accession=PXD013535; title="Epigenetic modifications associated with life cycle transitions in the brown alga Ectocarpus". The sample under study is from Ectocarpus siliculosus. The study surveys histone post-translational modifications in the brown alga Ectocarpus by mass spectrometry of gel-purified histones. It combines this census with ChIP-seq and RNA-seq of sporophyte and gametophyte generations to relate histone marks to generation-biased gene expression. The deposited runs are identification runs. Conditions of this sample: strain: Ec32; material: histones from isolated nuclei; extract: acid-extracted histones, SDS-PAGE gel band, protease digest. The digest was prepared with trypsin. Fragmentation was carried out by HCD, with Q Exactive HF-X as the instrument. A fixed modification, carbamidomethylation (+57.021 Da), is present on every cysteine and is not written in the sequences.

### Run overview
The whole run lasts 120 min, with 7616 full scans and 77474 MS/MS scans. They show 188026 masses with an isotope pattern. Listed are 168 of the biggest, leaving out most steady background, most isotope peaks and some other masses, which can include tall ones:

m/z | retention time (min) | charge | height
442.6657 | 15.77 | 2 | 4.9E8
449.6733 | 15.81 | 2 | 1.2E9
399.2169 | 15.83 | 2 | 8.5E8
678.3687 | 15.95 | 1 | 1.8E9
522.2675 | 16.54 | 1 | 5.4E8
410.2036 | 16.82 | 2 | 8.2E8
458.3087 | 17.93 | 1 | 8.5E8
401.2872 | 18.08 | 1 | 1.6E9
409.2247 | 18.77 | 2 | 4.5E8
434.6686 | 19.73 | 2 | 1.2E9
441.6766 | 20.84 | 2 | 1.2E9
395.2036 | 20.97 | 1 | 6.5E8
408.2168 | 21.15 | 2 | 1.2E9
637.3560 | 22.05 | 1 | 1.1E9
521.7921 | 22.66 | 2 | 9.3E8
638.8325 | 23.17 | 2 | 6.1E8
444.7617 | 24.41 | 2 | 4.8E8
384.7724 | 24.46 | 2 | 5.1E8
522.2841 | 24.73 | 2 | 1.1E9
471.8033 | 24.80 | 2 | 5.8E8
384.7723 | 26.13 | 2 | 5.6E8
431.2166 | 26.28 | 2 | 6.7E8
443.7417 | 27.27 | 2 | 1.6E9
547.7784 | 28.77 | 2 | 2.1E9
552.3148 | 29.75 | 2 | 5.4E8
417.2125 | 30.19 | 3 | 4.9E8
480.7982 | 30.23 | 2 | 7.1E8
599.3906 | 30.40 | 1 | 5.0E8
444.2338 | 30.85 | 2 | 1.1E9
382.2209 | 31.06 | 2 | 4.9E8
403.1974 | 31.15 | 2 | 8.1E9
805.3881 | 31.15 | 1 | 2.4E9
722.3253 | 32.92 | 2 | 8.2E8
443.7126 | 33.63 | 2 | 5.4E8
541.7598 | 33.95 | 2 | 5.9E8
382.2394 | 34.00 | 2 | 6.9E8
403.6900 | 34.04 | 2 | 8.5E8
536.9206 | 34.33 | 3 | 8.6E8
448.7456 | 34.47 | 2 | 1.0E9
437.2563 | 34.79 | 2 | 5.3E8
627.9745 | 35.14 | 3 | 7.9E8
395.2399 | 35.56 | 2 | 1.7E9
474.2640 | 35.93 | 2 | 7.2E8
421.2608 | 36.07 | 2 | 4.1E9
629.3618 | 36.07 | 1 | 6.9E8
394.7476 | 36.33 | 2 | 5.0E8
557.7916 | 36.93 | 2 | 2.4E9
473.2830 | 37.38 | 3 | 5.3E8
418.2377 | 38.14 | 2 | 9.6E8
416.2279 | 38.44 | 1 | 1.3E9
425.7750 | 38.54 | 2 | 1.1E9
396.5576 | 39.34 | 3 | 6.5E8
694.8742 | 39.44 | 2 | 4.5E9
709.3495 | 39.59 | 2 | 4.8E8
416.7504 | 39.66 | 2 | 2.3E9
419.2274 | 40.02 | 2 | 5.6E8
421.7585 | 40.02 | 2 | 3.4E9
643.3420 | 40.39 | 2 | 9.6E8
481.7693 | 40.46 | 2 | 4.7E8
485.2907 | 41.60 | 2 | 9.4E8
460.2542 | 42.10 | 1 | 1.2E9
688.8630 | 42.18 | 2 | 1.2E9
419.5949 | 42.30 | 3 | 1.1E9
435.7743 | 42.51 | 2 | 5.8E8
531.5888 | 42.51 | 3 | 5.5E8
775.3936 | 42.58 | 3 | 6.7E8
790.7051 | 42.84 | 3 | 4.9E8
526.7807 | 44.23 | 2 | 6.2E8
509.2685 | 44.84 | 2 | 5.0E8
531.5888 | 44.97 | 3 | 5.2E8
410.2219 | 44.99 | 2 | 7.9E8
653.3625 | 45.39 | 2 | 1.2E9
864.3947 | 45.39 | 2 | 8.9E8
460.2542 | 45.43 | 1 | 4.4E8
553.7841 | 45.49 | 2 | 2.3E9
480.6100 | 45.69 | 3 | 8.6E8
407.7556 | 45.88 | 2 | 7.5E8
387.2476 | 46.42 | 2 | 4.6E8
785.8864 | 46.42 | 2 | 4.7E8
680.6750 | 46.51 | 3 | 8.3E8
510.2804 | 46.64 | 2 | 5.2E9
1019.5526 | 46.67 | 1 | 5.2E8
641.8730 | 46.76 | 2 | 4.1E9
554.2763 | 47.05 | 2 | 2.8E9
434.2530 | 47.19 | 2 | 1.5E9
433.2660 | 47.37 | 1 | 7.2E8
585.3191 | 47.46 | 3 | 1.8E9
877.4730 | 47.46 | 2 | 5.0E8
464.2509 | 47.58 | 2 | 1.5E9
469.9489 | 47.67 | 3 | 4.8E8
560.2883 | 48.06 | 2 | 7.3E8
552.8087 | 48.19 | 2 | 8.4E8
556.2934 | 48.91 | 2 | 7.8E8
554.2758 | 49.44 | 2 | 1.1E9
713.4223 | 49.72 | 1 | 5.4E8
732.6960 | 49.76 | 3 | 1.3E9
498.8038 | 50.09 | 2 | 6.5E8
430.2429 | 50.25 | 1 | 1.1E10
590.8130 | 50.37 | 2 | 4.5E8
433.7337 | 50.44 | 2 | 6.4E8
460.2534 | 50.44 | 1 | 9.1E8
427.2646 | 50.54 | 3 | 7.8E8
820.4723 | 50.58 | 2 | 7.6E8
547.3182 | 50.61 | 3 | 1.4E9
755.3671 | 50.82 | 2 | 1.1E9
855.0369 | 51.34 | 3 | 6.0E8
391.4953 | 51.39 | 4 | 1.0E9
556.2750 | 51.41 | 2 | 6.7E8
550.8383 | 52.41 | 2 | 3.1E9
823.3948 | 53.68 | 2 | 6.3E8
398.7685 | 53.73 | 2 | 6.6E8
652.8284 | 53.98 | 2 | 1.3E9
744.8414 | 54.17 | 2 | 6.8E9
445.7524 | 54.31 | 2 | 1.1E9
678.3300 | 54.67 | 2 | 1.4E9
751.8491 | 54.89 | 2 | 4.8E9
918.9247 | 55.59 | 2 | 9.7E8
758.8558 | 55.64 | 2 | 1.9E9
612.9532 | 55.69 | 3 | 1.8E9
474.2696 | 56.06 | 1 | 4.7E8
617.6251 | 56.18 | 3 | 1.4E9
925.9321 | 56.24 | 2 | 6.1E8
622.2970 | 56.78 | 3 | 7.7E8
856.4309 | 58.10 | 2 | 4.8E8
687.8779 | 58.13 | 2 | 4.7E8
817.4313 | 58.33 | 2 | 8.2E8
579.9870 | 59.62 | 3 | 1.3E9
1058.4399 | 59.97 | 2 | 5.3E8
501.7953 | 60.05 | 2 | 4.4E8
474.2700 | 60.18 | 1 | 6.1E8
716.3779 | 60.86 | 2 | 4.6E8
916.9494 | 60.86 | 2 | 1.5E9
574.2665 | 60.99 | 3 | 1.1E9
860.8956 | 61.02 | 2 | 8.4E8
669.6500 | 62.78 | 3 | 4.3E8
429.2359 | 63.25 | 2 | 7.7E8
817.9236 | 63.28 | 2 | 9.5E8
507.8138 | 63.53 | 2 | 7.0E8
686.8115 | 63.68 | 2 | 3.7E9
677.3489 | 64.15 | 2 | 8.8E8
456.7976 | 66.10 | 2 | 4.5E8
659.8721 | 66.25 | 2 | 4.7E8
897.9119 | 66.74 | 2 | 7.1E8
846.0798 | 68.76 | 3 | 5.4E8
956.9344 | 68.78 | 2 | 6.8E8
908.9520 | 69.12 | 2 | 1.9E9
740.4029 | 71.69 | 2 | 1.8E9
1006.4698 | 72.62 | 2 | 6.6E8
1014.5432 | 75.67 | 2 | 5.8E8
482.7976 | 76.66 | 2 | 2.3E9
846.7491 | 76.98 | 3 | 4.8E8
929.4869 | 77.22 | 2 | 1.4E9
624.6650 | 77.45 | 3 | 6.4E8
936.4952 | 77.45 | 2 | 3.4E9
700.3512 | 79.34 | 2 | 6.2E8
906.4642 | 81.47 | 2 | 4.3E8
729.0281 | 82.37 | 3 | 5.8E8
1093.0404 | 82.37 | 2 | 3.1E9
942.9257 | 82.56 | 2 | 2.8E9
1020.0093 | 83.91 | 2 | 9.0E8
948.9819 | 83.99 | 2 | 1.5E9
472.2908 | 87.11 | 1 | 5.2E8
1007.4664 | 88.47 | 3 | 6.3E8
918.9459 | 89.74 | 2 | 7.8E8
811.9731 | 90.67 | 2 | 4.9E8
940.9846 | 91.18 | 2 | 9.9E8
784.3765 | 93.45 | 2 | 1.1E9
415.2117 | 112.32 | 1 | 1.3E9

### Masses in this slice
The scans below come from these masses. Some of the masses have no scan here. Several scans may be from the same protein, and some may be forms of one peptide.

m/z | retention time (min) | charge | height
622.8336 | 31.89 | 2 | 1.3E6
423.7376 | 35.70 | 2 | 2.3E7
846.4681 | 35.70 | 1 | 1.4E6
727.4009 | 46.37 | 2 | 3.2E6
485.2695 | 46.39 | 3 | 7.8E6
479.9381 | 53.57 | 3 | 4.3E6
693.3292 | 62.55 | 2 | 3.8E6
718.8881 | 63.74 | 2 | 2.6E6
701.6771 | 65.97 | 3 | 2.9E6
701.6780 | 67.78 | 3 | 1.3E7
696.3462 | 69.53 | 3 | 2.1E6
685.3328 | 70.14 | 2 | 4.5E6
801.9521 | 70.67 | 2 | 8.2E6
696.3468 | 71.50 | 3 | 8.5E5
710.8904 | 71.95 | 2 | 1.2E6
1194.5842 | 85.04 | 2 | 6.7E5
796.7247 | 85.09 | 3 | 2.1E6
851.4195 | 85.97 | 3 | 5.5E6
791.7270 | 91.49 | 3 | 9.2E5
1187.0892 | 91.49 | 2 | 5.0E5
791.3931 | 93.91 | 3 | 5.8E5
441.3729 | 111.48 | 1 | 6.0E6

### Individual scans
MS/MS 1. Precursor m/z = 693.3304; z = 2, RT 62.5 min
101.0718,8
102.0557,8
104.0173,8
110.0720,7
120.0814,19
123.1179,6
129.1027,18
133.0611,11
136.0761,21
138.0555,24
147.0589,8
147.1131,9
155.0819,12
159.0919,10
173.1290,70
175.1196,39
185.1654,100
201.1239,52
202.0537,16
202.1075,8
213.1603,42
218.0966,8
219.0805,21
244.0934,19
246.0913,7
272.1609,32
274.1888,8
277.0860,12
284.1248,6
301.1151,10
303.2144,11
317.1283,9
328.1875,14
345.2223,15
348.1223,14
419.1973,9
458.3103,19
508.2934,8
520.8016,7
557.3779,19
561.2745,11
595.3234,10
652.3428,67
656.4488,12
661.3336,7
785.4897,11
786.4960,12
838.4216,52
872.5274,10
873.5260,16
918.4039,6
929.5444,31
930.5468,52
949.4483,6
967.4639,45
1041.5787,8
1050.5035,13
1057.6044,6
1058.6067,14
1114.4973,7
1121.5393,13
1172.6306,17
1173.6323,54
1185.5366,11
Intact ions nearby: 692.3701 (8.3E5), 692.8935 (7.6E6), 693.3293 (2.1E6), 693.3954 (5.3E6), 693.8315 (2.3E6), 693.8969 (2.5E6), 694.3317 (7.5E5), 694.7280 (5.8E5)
Proposed peptide: SLAM[Oxidation]EWGSYGIR [99%]
Fragment annotation: 102.0557: imm(E), 136.0761: imm(Y), 159.0919: imm(W), 173.1290: a2, 175.1196: y1, 201.1239: b2, 272.1609: b3, 345.2223: y3, 348.1223: int. AM[Oxidation]E, 419.1973: b4, 508.2934: y4, 595.3234: y5, 652.3428: y6, 661.3336: parent-64(2+), 838.4216: y7, 949.4483: y8-18, 967.4639: y8, 1050.5035: y9-64, 1114.4973: y9, 1121.5393: y10-64, 1185.5366: y10
Probable co-eluting peptide: LVDQGSEVVALVR, charge 2, m/z 692.89; its peaks: 213.1603: b2, 274.1888: y2, 328.1875: b3, 458.3103: y4, 557.3779: y5, 656.4488: y6, 785.4897: y7, 872.5274: y8, 929.5444: y9, 1057.6044: y10, 1172.6306: y11

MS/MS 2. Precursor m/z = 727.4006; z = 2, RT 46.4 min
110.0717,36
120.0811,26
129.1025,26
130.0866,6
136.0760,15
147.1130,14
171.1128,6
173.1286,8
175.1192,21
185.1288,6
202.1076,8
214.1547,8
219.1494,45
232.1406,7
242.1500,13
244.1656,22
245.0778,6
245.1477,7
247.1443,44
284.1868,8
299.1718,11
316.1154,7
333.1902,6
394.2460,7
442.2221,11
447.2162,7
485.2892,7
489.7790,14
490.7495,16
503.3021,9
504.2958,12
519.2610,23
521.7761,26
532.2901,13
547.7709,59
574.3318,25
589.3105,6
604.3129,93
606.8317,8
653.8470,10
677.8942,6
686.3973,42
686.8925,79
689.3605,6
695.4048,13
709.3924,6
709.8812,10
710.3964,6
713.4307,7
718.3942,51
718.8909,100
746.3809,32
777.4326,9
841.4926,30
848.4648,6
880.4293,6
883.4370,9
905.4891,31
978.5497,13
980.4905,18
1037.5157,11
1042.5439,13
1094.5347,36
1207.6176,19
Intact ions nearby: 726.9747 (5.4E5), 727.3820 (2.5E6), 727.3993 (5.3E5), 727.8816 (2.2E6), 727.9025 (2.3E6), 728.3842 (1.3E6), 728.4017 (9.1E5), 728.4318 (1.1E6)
Proposed peptide: QLGLHGASVVIM[Oxidation]GR [99%]
Fragment annotation: 110.0717: imm(H), 175.1192: y1, 214.1547: a2, 232.1406: y2, 242.1500: b2, 299.1718: b3, 394.2460: b4-18, 489.7790: y10-64(2+), 521.7761: y10(2+), 532.2901: b5-17, 589.3105: b6-17, 606.8317: y12(2+), 695.4048: parent-64(2+), 713.4307: y7-64, 718.3942: parent-18(2+), 718.8909: parent-17(2+), 777.4326: y7, 841.4926: y9-64, 848.4648: y8, 905.4891: y9, 978.5497: y10-64, 1042.5439: y10
Probable co-eluting peptide: FVIGGPHGDAGLTGR, charge 2, m/z 727.38; its peaks: 247.1443: b2, 333.1902: y3, 574.3318: y6, 689.3605: y7, 746.3809: y8, 880.4293: b9, 883.4370: y9, 980.4905: y10, 1037.5157: y11, 1094.5347: y12, 1207.6176: y13

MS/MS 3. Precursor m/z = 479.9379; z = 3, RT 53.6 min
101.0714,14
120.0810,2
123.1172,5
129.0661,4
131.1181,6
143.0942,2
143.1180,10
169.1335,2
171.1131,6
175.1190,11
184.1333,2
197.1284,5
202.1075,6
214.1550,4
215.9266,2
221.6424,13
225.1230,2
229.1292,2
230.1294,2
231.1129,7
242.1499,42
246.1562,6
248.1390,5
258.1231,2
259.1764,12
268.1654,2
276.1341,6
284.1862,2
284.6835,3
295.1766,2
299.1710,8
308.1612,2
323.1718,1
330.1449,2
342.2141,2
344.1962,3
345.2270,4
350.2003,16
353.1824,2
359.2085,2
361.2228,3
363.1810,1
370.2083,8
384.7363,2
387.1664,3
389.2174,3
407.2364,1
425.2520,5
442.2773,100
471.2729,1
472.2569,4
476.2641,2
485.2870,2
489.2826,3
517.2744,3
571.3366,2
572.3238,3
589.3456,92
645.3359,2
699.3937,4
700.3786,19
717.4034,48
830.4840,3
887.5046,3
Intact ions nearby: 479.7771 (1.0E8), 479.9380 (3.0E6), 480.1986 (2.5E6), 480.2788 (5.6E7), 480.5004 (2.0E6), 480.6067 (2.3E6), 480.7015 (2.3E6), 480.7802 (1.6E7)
Relative to scan 2, the neutral mass is about 15.99 Da lighter. Recurring here: that scan's b2, b3 and y1.
Proposed peptide: QLGLHGASVVIMGR [90%]
Fragment annotation: 101.0714: a1, 175.1190: y1, 214.1550: a2, 225.1230: b2-17, 242.1499: b2, 299.1710: b3, 363.1810: y3, 476.2641: y4
Probable co-eluting peptide: AGLQFPVAR, charge 2, m/z 479.78; its peaks: 129.0661: b2, 246.1562: y2, 345.2270: y3, 370.2083: b4, 442.2773: y4, 517.2744: b5, 589.3456: y5, 717.4034: y6, 830.4840: y7, 887.5046: y8

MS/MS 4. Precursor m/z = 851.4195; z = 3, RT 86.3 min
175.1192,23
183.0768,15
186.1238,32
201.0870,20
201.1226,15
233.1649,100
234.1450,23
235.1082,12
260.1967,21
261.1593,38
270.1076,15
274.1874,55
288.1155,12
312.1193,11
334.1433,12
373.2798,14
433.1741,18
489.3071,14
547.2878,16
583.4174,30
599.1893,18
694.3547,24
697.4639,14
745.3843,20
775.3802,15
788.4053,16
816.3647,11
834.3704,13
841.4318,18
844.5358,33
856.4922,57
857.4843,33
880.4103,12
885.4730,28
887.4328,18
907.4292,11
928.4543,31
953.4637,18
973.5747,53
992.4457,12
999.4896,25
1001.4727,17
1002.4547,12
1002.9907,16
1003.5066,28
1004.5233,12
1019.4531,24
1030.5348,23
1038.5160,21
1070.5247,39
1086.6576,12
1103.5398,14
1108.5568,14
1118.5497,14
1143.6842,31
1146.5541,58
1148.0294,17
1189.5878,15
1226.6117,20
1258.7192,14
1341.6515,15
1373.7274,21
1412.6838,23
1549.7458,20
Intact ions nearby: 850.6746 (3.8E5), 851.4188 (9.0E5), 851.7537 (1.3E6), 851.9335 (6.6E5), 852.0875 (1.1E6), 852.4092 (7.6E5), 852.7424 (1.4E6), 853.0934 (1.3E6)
Proposed peptide: FLSEAVDQLHADGVAASFFTGDVR [99%]
Fragment annotation: 175.1192: y1, 183.0768: int. EA-18, 201.0870: int. EA, 201.1226: int. LS, 233.1649: a2, 235.1082: int. SF, 261.1593: b2, 274.1874: y2, 547.2878: y5, 694.3547: y6, 775.3802: y15(2+), 841.4318: y7, 887.4328: y17-17(2+), 928.4543: y8, 953.4637: y18(2+), 999.4896: y9, 1002.9907: y19(2+), 1003.5066: b9, 1038.5160: y20(2+), 1070.5247: y10, 1146.5541: y22(2+), 1189.5878: b23(2+), 1226.6117: y12, 1341.6515: y13, 1412.6838: y14, 1549.7458: y15

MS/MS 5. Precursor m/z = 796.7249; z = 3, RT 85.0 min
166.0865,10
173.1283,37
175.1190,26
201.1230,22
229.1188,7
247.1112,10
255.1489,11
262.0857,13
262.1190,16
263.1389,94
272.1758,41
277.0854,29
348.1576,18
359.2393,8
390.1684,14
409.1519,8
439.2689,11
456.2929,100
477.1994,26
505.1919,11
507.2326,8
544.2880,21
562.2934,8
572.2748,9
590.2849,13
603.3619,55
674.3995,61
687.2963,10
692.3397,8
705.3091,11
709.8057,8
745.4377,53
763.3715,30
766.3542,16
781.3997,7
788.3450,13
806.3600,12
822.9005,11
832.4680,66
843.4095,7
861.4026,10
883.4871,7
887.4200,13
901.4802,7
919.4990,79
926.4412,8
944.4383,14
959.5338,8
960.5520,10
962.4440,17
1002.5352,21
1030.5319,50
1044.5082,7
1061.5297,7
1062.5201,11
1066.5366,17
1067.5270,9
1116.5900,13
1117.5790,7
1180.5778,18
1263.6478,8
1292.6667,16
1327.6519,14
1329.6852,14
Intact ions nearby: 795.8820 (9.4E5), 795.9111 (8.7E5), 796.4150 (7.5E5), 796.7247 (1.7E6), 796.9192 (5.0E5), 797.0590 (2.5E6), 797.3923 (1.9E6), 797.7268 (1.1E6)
Proposed peptide: TVM[Oxidation]EIDTVGVFNM[Oxidation]SSAAFPALR [99%]
Fragment annotation: 173.1283: a2, 175.1190: y1, 201.1230: b2, 229.1188: int. ID, 247.1112: int. VM[Oxidation], 262.0857: int. NM[Oxidation], 262.1190: int. FN, 277.0854: int. M[Oxidation]E, 348.1576: b3, 359.2393: y3, 390.1684: int. M[Oxidation]EI, 409.1519: int. FNM[Oxidation], 439.2689: y4-17, 456.2929: y4, 477.1994: b4, 562.2934: a5, 572.2748: b5-18, 590.2849: b5, 603.3619: y5, 674.3995: y6, 687.2963: b6-18, 705.3091: b6, 745.4377: y7, 788.3450: b7-18, 806.3600: b7, 832.4680: y8, 887.4200: b8-18, 901.4802: y9-18, 919.4990: y9, 944.4383: b9-18, 962.4440: b9, 1002.5352: y10-64, 1061.5297: b10, 1066.5366: y10, 1180.5778: y11, 1263.6478: y12-64, 1327.6519: y12

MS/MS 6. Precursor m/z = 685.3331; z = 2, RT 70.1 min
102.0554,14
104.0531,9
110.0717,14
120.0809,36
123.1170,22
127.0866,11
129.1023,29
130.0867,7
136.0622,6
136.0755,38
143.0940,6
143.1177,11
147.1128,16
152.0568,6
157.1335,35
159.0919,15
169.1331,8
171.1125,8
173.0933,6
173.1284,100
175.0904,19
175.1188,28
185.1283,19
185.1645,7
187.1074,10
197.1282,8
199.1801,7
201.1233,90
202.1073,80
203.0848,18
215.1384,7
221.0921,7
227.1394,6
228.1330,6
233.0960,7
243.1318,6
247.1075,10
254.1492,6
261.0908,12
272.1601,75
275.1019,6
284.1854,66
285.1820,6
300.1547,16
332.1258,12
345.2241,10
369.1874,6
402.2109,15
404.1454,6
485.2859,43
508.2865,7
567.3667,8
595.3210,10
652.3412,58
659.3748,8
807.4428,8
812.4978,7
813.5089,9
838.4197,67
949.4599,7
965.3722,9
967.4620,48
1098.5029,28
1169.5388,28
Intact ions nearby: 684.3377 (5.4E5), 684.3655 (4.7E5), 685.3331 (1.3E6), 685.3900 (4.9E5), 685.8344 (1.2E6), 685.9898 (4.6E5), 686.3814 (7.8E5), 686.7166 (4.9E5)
Against scan 1, this peptide measures about 15.99 Da lighter. Shared peaks include scan 1's b3, y1, y3, y4, y5, y6, y7 and y8. Shifted by that mass: scan 1's y9 to 1098.5029, y10 to 1169.5388.
Proposed peptide: SLAMEWGSYGIR [99%]
Fragment annotation: 102.0554: imm(E), 104.0531: imm(M), 136.0755: imm(Y), 143.1177: int. GI-28, 157.1335: int. LA-28, 159.0919: imm(W), 171.1125: int. GI, 173.1284: a2, 175.0904: int. AM-28, 175.1188: y1, 185.1283: int. LA, 201.1233: b2, 203.0848: int. AM, 221.0921: int. YG, 233.0960: int. ME-28, 254.1492: b3-18, 261.0908: int. ME, 272.1601: b3, 332.1258: int. AME, 345.2241: y3, 508.2865: y4, 595.3210: y5, 652.3412: y6, 838.4197: y7, 949.4599: y8-18, 967.4620: y8, 1098.5029: y9, 1169.5388: y10

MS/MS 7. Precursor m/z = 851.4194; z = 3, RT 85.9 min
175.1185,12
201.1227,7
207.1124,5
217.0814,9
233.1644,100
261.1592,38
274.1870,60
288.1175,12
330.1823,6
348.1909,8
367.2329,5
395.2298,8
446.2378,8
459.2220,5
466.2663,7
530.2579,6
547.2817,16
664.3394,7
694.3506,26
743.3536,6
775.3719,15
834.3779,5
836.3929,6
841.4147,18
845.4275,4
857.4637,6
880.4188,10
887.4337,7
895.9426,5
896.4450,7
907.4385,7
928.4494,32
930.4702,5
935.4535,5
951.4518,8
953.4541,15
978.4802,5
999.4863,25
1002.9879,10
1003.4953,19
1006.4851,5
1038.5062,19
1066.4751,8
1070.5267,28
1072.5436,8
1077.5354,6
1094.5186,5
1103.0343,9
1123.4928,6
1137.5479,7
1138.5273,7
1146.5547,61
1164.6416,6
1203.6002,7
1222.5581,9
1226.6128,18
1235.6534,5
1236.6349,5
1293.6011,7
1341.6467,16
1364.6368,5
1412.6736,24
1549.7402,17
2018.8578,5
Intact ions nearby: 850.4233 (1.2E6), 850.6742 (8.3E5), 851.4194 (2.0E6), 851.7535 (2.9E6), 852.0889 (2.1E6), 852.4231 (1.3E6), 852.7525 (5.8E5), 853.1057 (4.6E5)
The same precursor as scan 4 and at about the same time. Shared peaks include scan 4's y13, y14, y15, y15(2+), y18(2+), y19(2+), y20(2+) and y22(2+).
Proposed peptide: FLSEAVDQLHADGVAASFFTGDVR [99%]
Fragment annotation: 175.1185: y1, 201.1227: int. LS, 217.0814: int. SE, 233.1644: a2, 261.1592: b2, 274.1870: y2, 288.1175: int. SEA, 330.1823: b3-18, 348.1909: b3, 446.2378: y4, 459.2220: b4-18, 530.2579: b5-18, 547.2817: y5, 694.3506: y6, 775.3719: y15(2+), 841.4147: y7, 887.4337: y17-17(2+), 895.9426: y17(2+), 896.4450: y17(2+)+i, 928.4494: y8, 953.4541: y18(2+), 999.4863: y9, 1002.9879: y19(2+), 1003.4953: b9, 1038.5062: y20(2+), 1070.5267: y10, 1094.5186: y21-17(2+), 1103.0343: y21(2+), 1137.5479: y22-18(2+), 1146.5547: y22(2+), 1226.6128: y12, 1341.6467: y13, 1412.6736: y14, 1549.7402: y15

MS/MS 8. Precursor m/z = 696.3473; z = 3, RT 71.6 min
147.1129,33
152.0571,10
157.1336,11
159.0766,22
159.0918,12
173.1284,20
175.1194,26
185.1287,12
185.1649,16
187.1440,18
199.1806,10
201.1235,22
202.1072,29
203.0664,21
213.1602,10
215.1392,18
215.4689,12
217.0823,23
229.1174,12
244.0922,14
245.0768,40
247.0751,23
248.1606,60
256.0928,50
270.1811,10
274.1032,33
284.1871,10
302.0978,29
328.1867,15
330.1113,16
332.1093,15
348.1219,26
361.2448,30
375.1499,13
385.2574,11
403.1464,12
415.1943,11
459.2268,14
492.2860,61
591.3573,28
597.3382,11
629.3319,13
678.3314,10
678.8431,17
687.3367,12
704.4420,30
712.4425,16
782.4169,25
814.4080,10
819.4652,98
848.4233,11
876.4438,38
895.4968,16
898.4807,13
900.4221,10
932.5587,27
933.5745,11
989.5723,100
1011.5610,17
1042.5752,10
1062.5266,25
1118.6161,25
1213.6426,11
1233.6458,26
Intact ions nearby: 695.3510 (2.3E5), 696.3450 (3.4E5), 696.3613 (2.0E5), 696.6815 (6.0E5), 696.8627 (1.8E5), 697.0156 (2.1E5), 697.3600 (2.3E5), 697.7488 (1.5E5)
Proposed peptide: MDTLVN[Deamidated]GAAGNFLANAHELK [85%]
Fragment annotation: 147.1129: y1, 247.0751: b2, 330.1113: b3-18, 348.1219: b3, 597.3382: y5, 782.4169: y7, 895.4968: y8, 1042.5752: y9, 1213.6426: y11

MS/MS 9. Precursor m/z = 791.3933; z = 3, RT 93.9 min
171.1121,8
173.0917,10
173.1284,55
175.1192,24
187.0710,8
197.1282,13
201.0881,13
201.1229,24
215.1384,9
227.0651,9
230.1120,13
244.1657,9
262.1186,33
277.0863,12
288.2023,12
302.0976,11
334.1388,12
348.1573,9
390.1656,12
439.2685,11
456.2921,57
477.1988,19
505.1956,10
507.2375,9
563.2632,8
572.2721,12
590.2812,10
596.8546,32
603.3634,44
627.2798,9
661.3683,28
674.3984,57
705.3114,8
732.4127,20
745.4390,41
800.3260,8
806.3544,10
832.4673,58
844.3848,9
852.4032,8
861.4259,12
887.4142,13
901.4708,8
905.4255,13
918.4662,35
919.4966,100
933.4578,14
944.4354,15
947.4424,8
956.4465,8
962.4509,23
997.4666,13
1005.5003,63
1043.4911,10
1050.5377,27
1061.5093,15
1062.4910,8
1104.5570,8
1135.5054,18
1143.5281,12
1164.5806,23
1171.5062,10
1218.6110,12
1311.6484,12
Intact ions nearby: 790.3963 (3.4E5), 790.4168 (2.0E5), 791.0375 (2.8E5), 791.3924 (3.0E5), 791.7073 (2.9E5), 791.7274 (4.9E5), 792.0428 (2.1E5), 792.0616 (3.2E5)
Relative to scan 5, this peptide measures about 15.99 Da lighter. Shared peaks include scan 5's b10, y1, y4, y5, y6, y7, y8 and y9. Shifted by that mass: scan 5's y10 to 1050.5377, y11 to 1164.5806, y12 to 1311.6484.
Proposed peptide: TVM[Oxidation]EIDTVGVFNMSSAAFPALR [99%]
Fragment annotation: 173.1284: a2, 175.1192: y1, 201.1229: b2, 230.1120: int. SAA, 262.1186: int. FN, 277.0863: int. M[Oxidation]E, 288.2023: y2, 348.1573: b3, 390.1656: int. M[Oxidation]EI, 439.2685: y4-17, 456.2921: y4, 477.1988: b4, 505.1956: int. M[Oxidation]EID, 572.2721: b5-18, 590.2812: b5, 603.3634: y5, 674.3984: y6, 705.3114: b6, 745.4390: y7, 806.3544: b7, 832.4673: y8, 887.4142: b8-18, 905.4255: b8, 919.4966: y9, 944.4354: b9-18, 962.4509: b9, 1050.5377: y10, 1061.5093: b10, 1164.5806: y11, 1311.6484: y12

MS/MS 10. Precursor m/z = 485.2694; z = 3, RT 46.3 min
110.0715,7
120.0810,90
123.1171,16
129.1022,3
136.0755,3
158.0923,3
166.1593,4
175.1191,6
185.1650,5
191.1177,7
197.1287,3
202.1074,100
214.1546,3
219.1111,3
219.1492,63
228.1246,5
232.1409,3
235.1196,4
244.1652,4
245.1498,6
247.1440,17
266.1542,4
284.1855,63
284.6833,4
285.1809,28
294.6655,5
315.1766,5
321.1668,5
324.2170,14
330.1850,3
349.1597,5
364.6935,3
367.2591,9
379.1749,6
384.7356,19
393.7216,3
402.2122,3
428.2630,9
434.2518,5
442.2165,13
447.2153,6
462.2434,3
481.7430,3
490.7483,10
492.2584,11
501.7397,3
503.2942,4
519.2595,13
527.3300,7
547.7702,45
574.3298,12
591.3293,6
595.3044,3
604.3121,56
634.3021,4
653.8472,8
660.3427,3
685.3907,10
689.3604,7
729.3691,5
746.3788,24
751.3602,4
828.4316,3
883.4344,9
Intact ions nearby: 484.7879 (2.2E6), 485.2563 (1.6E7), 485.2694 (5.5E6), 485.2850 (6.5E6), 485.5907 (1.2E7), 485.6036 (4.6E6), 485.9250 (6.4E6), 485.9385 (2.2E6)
Against scan 3, this peptide measures about 15.99 Da heavier. The peaks in common include that scan's y1. Moved by the same mass: that scan's y3 to 379.1749, y4 to 492.2584.
Proposed peptide: QLGLHGASVVIM[Oxidation]GR [90%]
Fragment annotation: 110.0715: imm(H), 158.0923: y1-17, 175.1191: y1, 214.1546: a2, 232.1409: y2, 266.1542: b5-18(2+), 294.6655: b6-18(2+), 315.1766: y3-64, 330.1850: b7-18(2+), 379.1749: y3, 428.2630: y4-64, 492.2584: y4, 527.3300: y5-64, 591.3293: y5, 660.3427: b7-17
Probable co-eluting peptide: FVIGGPHGDAGLTGR, charge 3, m/z 485.26; its peaks: 247.1440: b2, 503.2942: y5, 574.3298: y6, 689.3604: y7, 746.3788: y8, 883.4344: y9

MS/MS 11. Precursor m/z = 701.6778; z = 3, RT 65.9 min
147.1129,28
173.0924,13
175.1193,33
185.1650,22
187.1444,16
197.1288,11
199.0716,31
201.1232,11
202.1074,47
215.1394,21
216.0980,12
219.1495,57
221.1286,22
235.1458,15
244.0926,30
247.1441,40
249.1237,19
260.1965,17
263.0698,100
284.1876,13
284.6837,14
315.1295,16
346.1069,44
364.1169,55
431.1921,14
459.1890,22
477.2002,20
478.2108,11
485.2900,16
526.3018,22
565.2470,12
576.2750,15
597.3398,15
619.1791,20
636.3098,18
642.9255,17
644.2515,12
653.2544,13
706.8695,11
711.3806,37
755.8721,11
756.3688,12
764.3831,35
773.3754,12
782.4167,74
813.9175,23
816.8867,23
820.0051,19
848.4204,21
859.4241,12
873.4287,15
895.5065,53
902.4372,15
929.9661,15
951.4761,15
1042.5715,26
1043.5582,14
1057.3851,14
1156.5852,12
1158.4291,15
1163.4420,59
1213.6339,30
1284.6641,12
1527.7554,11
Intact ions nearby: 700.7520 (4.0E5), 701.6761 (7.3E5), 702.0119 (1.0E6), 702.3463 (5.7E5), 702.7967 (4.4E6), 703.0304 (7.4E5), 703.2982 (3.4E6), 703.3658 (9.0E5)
Relative to scan 8, this peptide measures about 15.99 Da heavier. Shared peaks include scan 8's y1, y5, y7, y8, y9 and y11. Shifted by that mass: scan 8's b2 to 263.0698, b3 to 364.1169.
Proposed peptide: M[Oxidation]DTLVN[Deamidated]GAAGNFLANAHELK [99%]
Fragment annotation: 147.1129: y1, 187.1444: int. TL-28, 197.1288: int. TL-18, 199.0716: b2-64, 215.1394: int. TL, 244.0926: int. N[Deamidated]GA, 260.1965: y2, 263.0698: b2, 315.1295: int. N[Deamidated]GAA, 346.1069: b3-18, 364.1169: b3, 459.1890: b4-18, 477.2002: b4, 526.3018: y4, 576.2750: b5, 597.3398: y5, 706.8695: y14(2+), 711.3806: y6, 755.8721: y15-17(2+), 756.3688: y15-17(2+)+i, 764.3831: y15(2+), 782.4167: y7, 813.9175: y16(2+), 895.5065: y8, 1042.5715: y9, 1213.6339: y11, 1284.6641: y12, 1527.7554: y15

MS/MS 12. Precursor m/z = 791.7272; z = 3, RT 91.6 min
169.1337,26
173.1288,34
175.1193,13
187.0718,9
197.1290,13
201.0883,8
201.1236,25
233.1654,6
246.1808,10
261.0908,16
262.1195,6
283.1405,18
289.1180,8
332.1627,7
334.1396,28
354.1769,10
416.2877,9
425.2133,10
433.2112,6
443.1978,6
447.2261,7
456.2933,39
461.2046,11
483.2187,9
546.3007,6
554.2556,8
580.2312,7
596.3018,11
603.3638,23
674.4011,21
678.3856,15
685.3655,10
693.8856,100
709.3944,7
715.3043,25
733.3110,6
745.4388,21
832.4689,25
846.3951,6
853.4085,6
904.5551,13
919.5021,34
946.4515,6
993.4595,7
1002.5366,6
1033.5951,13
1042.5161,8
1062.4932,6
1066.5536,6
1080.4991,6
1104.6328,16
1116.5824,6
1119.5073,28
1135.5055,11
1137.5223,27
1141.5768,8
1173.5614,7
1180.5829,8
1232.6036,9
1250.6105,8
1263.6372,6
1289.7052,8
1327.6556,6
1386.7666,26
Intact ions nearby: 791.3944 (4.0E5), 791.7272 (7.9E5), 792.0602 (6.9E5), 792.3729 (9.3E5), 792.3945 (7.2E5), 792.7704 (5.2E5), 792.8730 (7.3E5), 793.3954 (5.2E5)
Proposed peptide: TVMEIDTVGVFNM[Oxidation]SSAAFPALR isolated at M+1 [99%]
Fragment annotation: 173.1288: a2, 175.1193: y1, 201.1236: b2, 332.1627: b3, 433.2112: a4, 443.1978: b4-18, 456.2933: y4, 461.2046: b4, 603.3638: y5, 674.4011: y6, 745.4388: y7, 832.4689: y8, 919.5021: y9, 946.4515: b9, 1002.5366: y10-64, 1116.5824: y11-64, 1180.5829: y11, 1327.6556: y12

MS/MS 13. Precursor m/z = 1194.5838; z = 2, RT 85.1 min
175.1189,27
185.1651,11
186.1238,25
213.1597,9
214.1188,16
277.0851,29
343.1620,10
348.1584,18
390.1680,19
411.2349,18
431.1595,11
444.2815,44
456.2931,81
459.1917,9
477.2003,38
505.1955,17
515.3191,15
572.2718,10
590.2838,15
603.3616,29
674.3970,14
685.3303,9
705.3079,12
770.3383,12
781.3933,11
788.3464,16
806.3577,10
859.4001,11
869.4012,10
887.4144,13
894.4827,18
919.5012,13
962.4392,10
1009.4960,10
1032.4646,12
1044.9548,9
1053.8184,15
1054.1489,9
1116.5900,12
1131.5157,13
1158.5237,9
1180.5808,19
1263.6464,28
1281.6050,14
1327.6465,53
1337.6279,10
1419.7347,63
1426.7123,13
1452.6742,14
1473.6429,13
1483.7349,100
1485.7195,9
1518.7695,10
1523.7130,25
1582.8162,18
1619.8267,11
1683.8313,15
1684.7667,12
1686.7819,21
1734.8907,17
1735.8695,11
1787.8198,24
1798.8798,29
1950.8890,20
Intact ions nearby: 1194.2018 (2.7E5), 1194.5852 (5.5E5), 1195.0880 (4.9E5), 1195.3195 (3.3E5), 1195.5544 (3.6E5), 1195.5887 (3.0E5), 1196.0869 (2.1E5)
Same neutral mass as scan 5, in a different charge state and at about the same time. The peaks in common include that scan's b9, y1, y4, y5, y6, y9, y11 and y12.
Proposed peptide: TVM[Oxidation]EIDTVGVFNM[Oxidation]SSAAFPALR [99%]
Fragment annotation: 175.1189: y1, 277.0851: int. M[Oxidation]E, 348.1584: b3, 390.1680: int. M[Oxidation]EI, 456.2931: y4, 459.1917: b4-18, 477.2003: b4, 505.1955: int. M[Oxidation]EID, 572.2718: b5-18, 590.2838: b5, 603.3616: y5, 674.3970: y6, 705.3079: b6, 788.3464: b7-18, 806.3577: b7, 887.4144: b8-18, 919.5012: y9, 962.4392: b9, 1180.5808: y11, 1263.6464: y12-64, 1327.6465: y12, 1419.7347: y14-64, 1426.7123: y13, 1483.7349: y14, 1582.8162: y15, 1798.8798: y17

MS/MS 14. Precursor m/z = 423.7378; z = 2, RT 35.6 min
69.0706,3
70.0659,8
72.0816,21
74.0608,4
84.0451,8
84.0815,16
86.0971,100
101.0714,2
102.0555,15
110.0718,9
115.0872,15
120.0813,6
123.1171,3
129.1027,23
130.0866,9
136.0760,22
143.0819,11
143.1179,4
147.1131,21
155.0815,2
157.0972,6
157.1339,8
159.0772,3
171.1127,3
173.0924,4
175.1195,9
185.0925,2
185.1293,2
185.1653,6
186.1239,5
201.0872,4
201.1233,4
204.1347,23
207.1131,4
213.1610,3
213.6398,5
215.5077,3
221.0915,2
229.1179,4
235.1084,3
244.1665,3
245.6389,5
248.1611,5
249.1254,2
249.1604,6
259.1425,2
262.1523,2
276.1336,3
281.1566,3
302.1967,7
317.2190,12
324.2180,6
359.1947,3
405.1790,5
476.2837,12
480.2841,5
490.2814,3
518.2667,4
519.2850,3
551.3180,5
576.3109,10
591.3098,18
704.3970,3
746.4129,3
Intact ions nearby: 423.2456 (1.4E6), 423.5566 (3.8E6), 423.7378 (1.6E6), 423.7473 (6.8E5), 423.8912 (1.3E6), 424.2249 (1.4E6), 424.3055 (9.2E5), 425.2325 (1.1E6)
Proposed peptide: AAIDSLTR [95%]
Fragment annotation: 74.0608: imm(T), 86.0971: imm(L/I), 115.0872: a2, 143.0819: b2, 175.1195: y1, 259.1425: y2-17, 476.2837: y4, 591.3098: y5, 704.3970: y6

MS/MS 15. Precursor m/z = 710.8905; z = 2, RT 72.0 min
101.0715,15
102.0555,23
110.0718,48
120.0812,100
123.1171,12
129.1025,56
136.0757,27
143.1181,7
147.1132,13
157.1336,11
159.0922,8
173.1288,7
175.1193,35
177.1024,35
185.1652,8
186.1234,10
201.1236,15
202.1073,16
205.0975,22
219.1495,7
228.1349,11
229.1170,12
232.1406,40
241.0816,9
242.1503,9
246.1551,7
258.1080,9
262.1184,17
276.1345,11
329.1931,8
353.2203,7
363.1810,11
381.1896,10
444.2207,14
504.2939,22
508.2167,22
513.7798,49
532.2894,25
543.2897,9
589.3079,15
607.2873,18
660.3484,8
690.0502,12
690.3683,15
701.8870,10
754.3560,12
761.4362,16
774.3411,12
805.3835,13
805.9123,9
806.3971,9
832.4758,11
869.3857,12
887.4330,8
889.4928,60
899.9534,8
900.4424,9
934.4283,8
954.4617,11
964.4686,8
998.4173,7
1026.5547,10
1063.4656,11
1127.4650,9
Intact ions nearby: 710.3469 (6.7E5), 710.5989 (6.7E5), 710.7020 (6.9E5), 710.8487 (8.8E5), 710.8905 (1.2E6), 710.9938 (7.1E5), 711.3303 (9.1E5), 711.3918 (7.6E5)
Proposed peptide: [Gln->pyro-Glu]-QLGLHGASVVIMGR [99%]
Fragment annotation: 101.0715: imm(Q), 110.0718: imm(H), 175.1193: y1, 232.1406: y2, 363.1810: y3, 504.2939: a5, 513.7798: y10(2+), 532.2894: b5, 589.3079: b6, 660.3484: b7, 701.8870: parent-18(2+), 761.4362: y7, 832.4758: y8, 889.4928: y9, 1026.5547: y10
Probable co-eluting peptide: ALGM[Oxidation]STGASLVEEDFVDM[Oxidation]AR, charge 3, m/z 710.99; its peaks: 242.1503: b3, 246.1551: y2, 508.2167: y4, 607.2873: y5, 754.3560: y6, 869.3857: y7, 1127.4650: y9

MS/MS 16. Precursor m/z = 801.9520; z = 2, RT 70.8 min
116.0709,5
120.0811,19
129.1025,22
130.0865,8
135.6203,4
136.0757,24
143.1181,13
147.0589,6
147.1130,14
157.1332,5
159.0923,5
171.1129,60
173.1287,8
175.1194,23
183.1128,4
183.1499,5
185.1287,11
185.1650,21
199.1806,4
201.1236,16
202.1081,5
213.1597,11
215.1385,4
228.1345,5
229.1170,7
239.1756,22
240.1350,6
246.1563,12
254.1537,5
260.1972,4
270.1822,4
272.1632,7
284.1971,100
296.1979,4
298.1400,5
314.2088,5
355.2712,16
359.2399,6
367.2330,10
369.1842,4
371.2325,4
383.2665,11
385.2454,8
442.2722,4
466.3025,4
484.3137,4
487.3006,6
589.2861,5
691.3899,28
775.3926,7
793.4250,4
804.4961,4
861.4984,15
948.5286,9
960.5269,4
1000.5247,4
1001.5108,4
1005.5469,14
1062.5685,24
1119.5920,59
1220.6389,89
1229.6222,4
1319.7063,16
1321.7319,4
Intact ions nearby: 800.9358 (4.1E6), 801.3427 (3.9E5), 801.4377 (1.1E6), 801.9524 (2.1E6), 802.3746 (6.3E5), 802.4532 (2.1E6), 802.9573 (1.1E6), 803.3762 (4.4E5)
Proposed peptide: VALVTGGGSGIGFQIAR [99%]
Fragment annotation: 120.0811: imm(F), 143.1181: a2, 157.1332: int. AL-28, 171.1129: b2, 173.1287: int. VT-28, 175.1194: y1, 183.1128: int. VT-18, 185.1287: int. AL, 185.1650: int. LV-28, 201.1236: int. VT, 213.1597: int. LV, 228.1345: int. GIG, 246.1563: y2, 284.1971: b3, 296.1979: int. LVT-18, 314.2088: int. LVT, 355.2712: a4, 359.2399: y3, 371.2325: int. LVTG, 383.2665: b4, 385.2454: int. ALVT, 466.3025: b5-18, 484.3137: b5, 487.3006: y4, 691.3899: y6, 861.4984: y8, 948.5286: y9, 1005.5469: y10, 1062.5685: y11, 1119.5920: y12, 1220.6389: y13, 1319.7063: y14

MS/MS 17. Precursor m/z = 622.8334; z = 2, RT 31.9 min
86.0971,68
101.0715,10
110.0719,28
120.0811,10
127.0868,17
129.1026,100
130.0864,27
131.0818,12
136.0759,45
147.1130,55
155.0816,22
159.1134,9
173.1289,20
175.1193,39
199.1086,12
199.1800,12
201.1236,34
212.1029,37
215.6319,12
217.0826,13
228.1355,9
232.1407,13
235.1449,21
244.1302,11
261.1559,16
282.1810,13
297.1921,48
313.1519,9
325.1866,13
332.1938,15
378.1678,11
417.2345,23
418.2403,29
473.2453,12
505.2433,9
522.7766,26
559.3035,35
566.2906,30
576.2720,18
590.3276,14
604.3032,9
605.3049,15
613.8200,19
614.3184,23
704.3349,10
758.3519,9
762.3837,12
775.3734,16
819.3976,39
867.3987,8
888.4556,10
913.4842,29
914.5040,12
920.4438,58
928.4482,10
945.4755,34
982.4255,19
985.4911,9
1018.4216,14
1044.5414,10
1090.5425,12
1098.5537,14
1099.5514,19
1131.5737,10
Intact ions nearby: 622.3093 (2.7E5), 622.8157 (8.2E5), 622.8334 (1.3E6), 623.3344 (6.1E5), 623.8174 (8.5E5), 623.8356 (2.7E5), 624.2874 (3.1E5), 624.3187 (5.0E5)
Proposed peptide: LSVGLGRDDANK [99%]
Fragment annotation: 86.0971: imm(L/I), 129.1026: y1-18, 130.0864: y1-17, 147.1130: y1, 173.1289: a2, 201.1236: b2, 228.1355: int. GLG, 244.1302: y2-17, 261.1559: y2, 282.1810: b3-18, 332.1938: y3, 473.2453: y9(2+), 522.7766: y10(2+), 566.2906: y11(2+), 614.3184: parent-17(2+), 775.3734: y7, 888.4556: y8, 928.4482: y9-17, 945.4755: y9, 1044.5414: y10, 1098.5537: b11, 1099.5514: b11+i, 1131.5737: y11

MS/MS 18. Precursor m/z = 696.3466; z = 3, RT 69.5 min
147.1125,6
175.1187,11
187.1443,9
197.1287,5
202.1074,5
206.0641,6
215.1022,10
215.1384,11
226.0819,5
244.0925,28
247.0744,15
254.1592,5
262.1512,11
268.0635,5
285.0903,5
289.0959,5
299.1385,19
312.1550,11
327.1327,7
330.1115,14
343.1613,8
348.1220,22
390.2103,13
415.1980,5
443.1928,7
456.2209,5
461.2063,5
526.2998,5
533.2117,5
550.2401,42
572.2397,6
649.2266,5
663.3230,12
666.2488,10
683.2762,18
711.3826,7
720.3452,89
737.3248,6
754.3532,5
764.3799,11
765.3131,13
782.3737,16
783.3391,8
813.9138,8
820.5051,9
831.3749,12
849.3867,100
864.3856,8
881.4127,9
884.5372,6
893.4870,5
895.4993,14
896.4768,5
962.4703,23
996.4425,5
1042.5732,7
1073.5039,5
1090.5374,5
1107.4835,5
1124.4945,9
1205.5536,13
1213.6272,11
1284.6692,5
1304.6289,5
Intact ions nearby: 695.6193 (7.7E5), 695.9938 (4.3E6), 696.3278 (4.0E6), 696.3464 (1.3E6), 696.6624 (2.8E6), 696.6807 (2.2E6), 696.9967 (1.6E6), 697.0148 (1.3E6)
The same precursor as scan 8, but 2 min earlier. The peaks in common include that scan's b2, b3, y1, y8, y9 and y11.
Proposed peptide: MDTLVN[Deamidated]GAAGNFLANAHELK [95%]
Fragment annotation: 147.1125: y1, 247.0744: b2, 330.1115: b3-18, 348.1220: b3, 443.1928: b4-18, 461.2063: b4, 526.2998: y4, 711.3826: y6, 764.3799: y15(2+), 813.9138: y16(2+), 895.4993: y8, 1042.5732: y9, 1213.6272: y11, 1284.6692: y12

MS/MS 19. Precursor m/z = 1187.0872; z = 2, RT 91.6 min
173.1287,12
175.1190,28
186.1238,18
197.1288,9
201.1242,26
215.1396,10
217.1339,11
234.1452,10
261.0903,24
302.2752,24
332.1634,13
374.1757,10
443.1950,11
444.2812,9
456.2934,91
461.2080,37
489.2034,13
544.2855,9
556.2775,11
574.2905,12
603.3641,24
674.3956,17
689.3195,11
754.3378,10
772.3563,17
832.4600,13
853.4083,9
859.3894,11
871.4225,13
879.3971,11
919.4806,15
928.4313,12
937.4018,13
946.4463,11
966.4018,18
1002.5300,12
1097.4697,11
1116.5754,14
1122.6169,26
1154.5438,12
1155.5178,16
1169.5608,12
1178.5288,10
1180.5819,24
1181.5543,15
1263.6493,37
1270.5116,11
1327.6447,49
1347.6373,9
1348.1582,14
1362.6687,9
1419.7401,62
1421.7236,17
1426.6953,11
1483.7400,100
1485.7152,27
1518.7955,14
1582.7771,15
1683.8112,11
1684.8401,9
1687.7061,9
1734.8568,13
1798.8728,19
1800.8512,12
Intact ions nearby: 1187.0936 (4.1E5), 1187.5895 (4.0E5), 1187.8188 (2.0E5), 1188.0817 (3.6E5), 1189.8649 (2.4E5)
Proposed peptide: TVMEIDTVGVFNM[Oxidation]SSAAFPALR isolated at M+1 [99%]
Fragment annotation: 173.1287: a2, 175.1190: y1, 201.1242: b2, 261.0903: int. ME, 332.1634: b3, 374.1757: int. MEI, 443.1950: b4-18, 456.2934: y4, 461.2080: b4, 489.2034: int. MEID, 556.2775: b5-18, 574.2905: b5, 603.3641: y5, 674.3956: y6, 689.3195: b6, 772.3563: b7-18, 832.4600: y8, 871.4225: b8-18, 928.4313: b9-18, 946.4463: b9, 1002.5300: y10-64, 1116.5754: y11-64, 1180.5819: y11, 1263.6493: y12-64, 1327.6447: y12, 1419.7401: y14-64, 1426.6953: y13, 1483.7400: y14, 1582.7771: y15, 1798.8728: y17

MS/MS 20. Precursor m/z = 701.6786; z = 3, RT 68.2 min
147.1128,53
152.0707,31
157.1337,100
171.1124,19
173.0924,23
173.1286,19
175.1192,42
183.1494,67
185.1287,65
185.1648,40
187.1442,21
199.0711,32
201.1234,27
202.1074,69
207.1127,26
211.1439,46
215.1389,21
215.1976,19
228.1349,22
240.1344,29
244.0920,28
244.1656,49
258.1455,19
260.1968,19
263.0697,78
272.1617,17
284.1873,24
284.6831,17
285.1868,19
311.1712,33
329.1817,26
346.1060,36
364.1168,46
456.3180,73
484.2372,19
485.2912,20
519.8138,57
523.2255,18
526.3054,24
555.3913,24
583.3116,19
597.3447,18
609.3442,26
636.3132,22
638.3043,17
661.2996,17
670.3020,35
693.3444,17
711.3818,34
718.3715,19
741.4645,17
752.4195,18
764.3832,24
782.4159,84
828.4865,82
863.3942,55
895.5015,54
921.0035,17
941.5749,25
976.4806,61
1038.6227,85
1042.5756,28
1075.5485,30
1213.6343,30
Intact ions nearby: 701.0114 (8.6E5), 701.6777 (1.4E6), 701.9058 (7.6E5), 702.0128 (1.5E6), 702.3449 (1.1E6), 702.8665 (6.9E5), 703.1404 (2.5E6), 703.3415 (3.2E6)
Same precursor as scan 11, but 2 min later. The peaks in common include scan 11's y4, y5, y6, y7, y8, y9, y11 and y15(2+).
Proposed peptide: M[Oxidation]DTLVN[Deamidated]GAAGNFLANAHELK [90%]
Fragment annotation: 147.1128: y1, 199.0711: b2-64, 244.0920: int. N[Deamidated]GA, 260.1968: y2, 263.0697: b2, 346.1060: b3-18, 364.1168: b3, 526.3054: y4, 597.3447: y5, 711.3818: y6, 764.3832: y15(2+), 782.4159: y7, 895.5015: y8, 1042.5756: y9, 1213.6343: y11

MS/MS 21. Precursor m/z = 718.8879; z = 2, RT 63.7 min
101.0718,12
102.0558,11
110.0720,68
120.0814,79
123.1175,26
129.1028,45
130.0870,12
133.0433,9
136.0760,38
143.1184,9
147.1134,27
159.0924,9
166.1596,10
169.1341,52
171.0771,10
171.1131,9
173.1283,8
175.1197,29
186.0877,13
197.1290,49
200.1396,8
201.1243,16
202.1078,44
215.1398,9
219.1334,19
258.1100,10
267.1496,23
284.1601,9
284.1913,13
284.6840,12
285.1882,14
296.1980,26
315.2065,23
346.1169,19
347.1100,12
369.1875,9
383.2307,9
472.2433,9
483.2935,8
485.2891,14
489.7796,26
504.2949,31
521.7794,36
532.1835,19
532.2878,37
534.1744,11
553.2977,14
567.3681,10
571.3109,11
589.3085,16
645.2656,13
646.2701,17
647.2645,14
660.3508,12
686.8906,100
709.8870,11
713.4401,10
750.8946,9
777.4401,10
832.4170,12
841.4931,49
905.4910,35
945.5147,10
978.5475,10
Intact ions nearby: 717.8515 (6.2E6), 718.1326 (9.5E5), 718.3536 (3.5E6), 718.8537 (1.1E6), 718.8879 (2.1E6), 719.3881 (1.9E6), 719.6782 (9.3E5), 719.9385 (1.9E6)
Against scan 15, the neutral mass is about 15.99 Da heavier. Shared peaks include scan 15's b5, b6, b7 and y1. Shifted by that mass, divided by the ion's charge: scan 15's y7 to 777.4401, y9 to 905.4910, y10(2+) to 521.7794.
Proposed peptide: [Gln->pyro-Glu]-QLGLHGASVVIM[Oxidation]GR [90%]
Fragment annotation: 101.0718: imm(Q), 110.0720: imm(H), 175.1197: y1, 197.1290: a2, 489.7796: y10-64(2+), 504.2949: a5, 521.7794: y10(2+), 532.2878: b5, 589.3085: b6, 660.3508: b7, 686.8906: parent-64(2+), 709.8870: parent-18(2+), 777.4401: y7, 841.4931: y9-64, 905.4910: y9, 945.5147: b10, 978.5475: y10-64

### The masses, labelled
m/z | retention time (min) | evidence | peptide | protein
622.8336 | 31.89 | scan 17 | LSVGLGRDDANK | DECR
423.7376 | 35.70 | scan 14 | AAIDSLTR | DECR
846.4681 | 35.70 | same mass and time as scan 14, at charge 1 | AAIDSLTR | DECR
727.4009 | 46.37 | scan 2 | QLGLHGASVVIM[Oxidation]GR | DECR
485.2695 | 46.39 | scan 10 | QLGLHGASVVIM[Oxidation]GR | DECR
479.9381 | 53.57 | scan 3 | QLGLHGASVVIMGR | DECR
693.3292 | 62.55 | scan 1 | SLAM[Oxidation]EWGSYGIR | DECR
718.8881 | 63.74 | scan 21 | [Gln->pyro-Glu]-QLGLHGASVVIM[Oxidation]GR | DECR
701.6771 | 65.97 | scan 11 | M[Oxidation]DTLVN[Deamidated]GAAGNFLANAHELK | DECR
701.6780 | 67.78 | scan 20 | M[Oxidation]DTLVN[Deamidated]GAAGNFLANAHELK | DECR
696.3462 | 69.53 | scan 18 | MDTLVN[Deamidated]GAAGNFLANAHELK | DECR
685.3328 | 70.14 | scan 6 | SLAMEWGSYGIR | DECR
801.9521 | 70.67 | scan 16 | VALVTGGGSGIGFQIAR | DECR
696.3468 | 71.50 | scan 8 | MDTLVN[Deamidated]GAAGNFLANAHELK | DECR
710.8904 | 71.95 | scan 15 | [Gln->pyro-Glu]-QLGLHGASVVIMGR | DECR
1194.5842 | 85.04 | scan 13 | TVM[Oxidation]EIDTVGVFNM[Oxidation]SSAAFPALR | DECR
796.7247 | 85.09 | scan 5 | TVM[Oxidation]EIDTVGVFNM[Oxidation]SSAAFPALR | DECR
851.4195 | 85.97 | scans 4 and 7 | FLSEAVDQLHADGVAASFFTGDVR | DECR
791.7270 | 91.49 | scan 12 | TVMEIDTVGVFNM[Oxidation]SSAAFPALR isolated at M+1 | DECR
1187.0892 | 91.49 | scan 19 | TVMEIDTVGVFNM[Oxidation]SSAAFPALR isolated at M+1 | DECR
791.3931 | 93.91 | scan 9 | TVM[Oxidation]EIDTVGVFNMSSAAFPALR | DECR
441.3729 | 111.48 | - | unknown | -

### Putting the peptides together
- Scans 1, 2, 3, 4, 5, 6, 7, 8, 9, 10, 11, 12, 13, 14, 15, 16, 17, 18, 19, 20 and 21: 8 peptides of 2,4-dienoyl-CoA reductase [(3E)-enoyl-CoA-producing] (DECR, D8LGG4). These scans cover residues 19-49, 53-76, 95-114, 120-141, 171-190 and 208-219 of its 291 residues.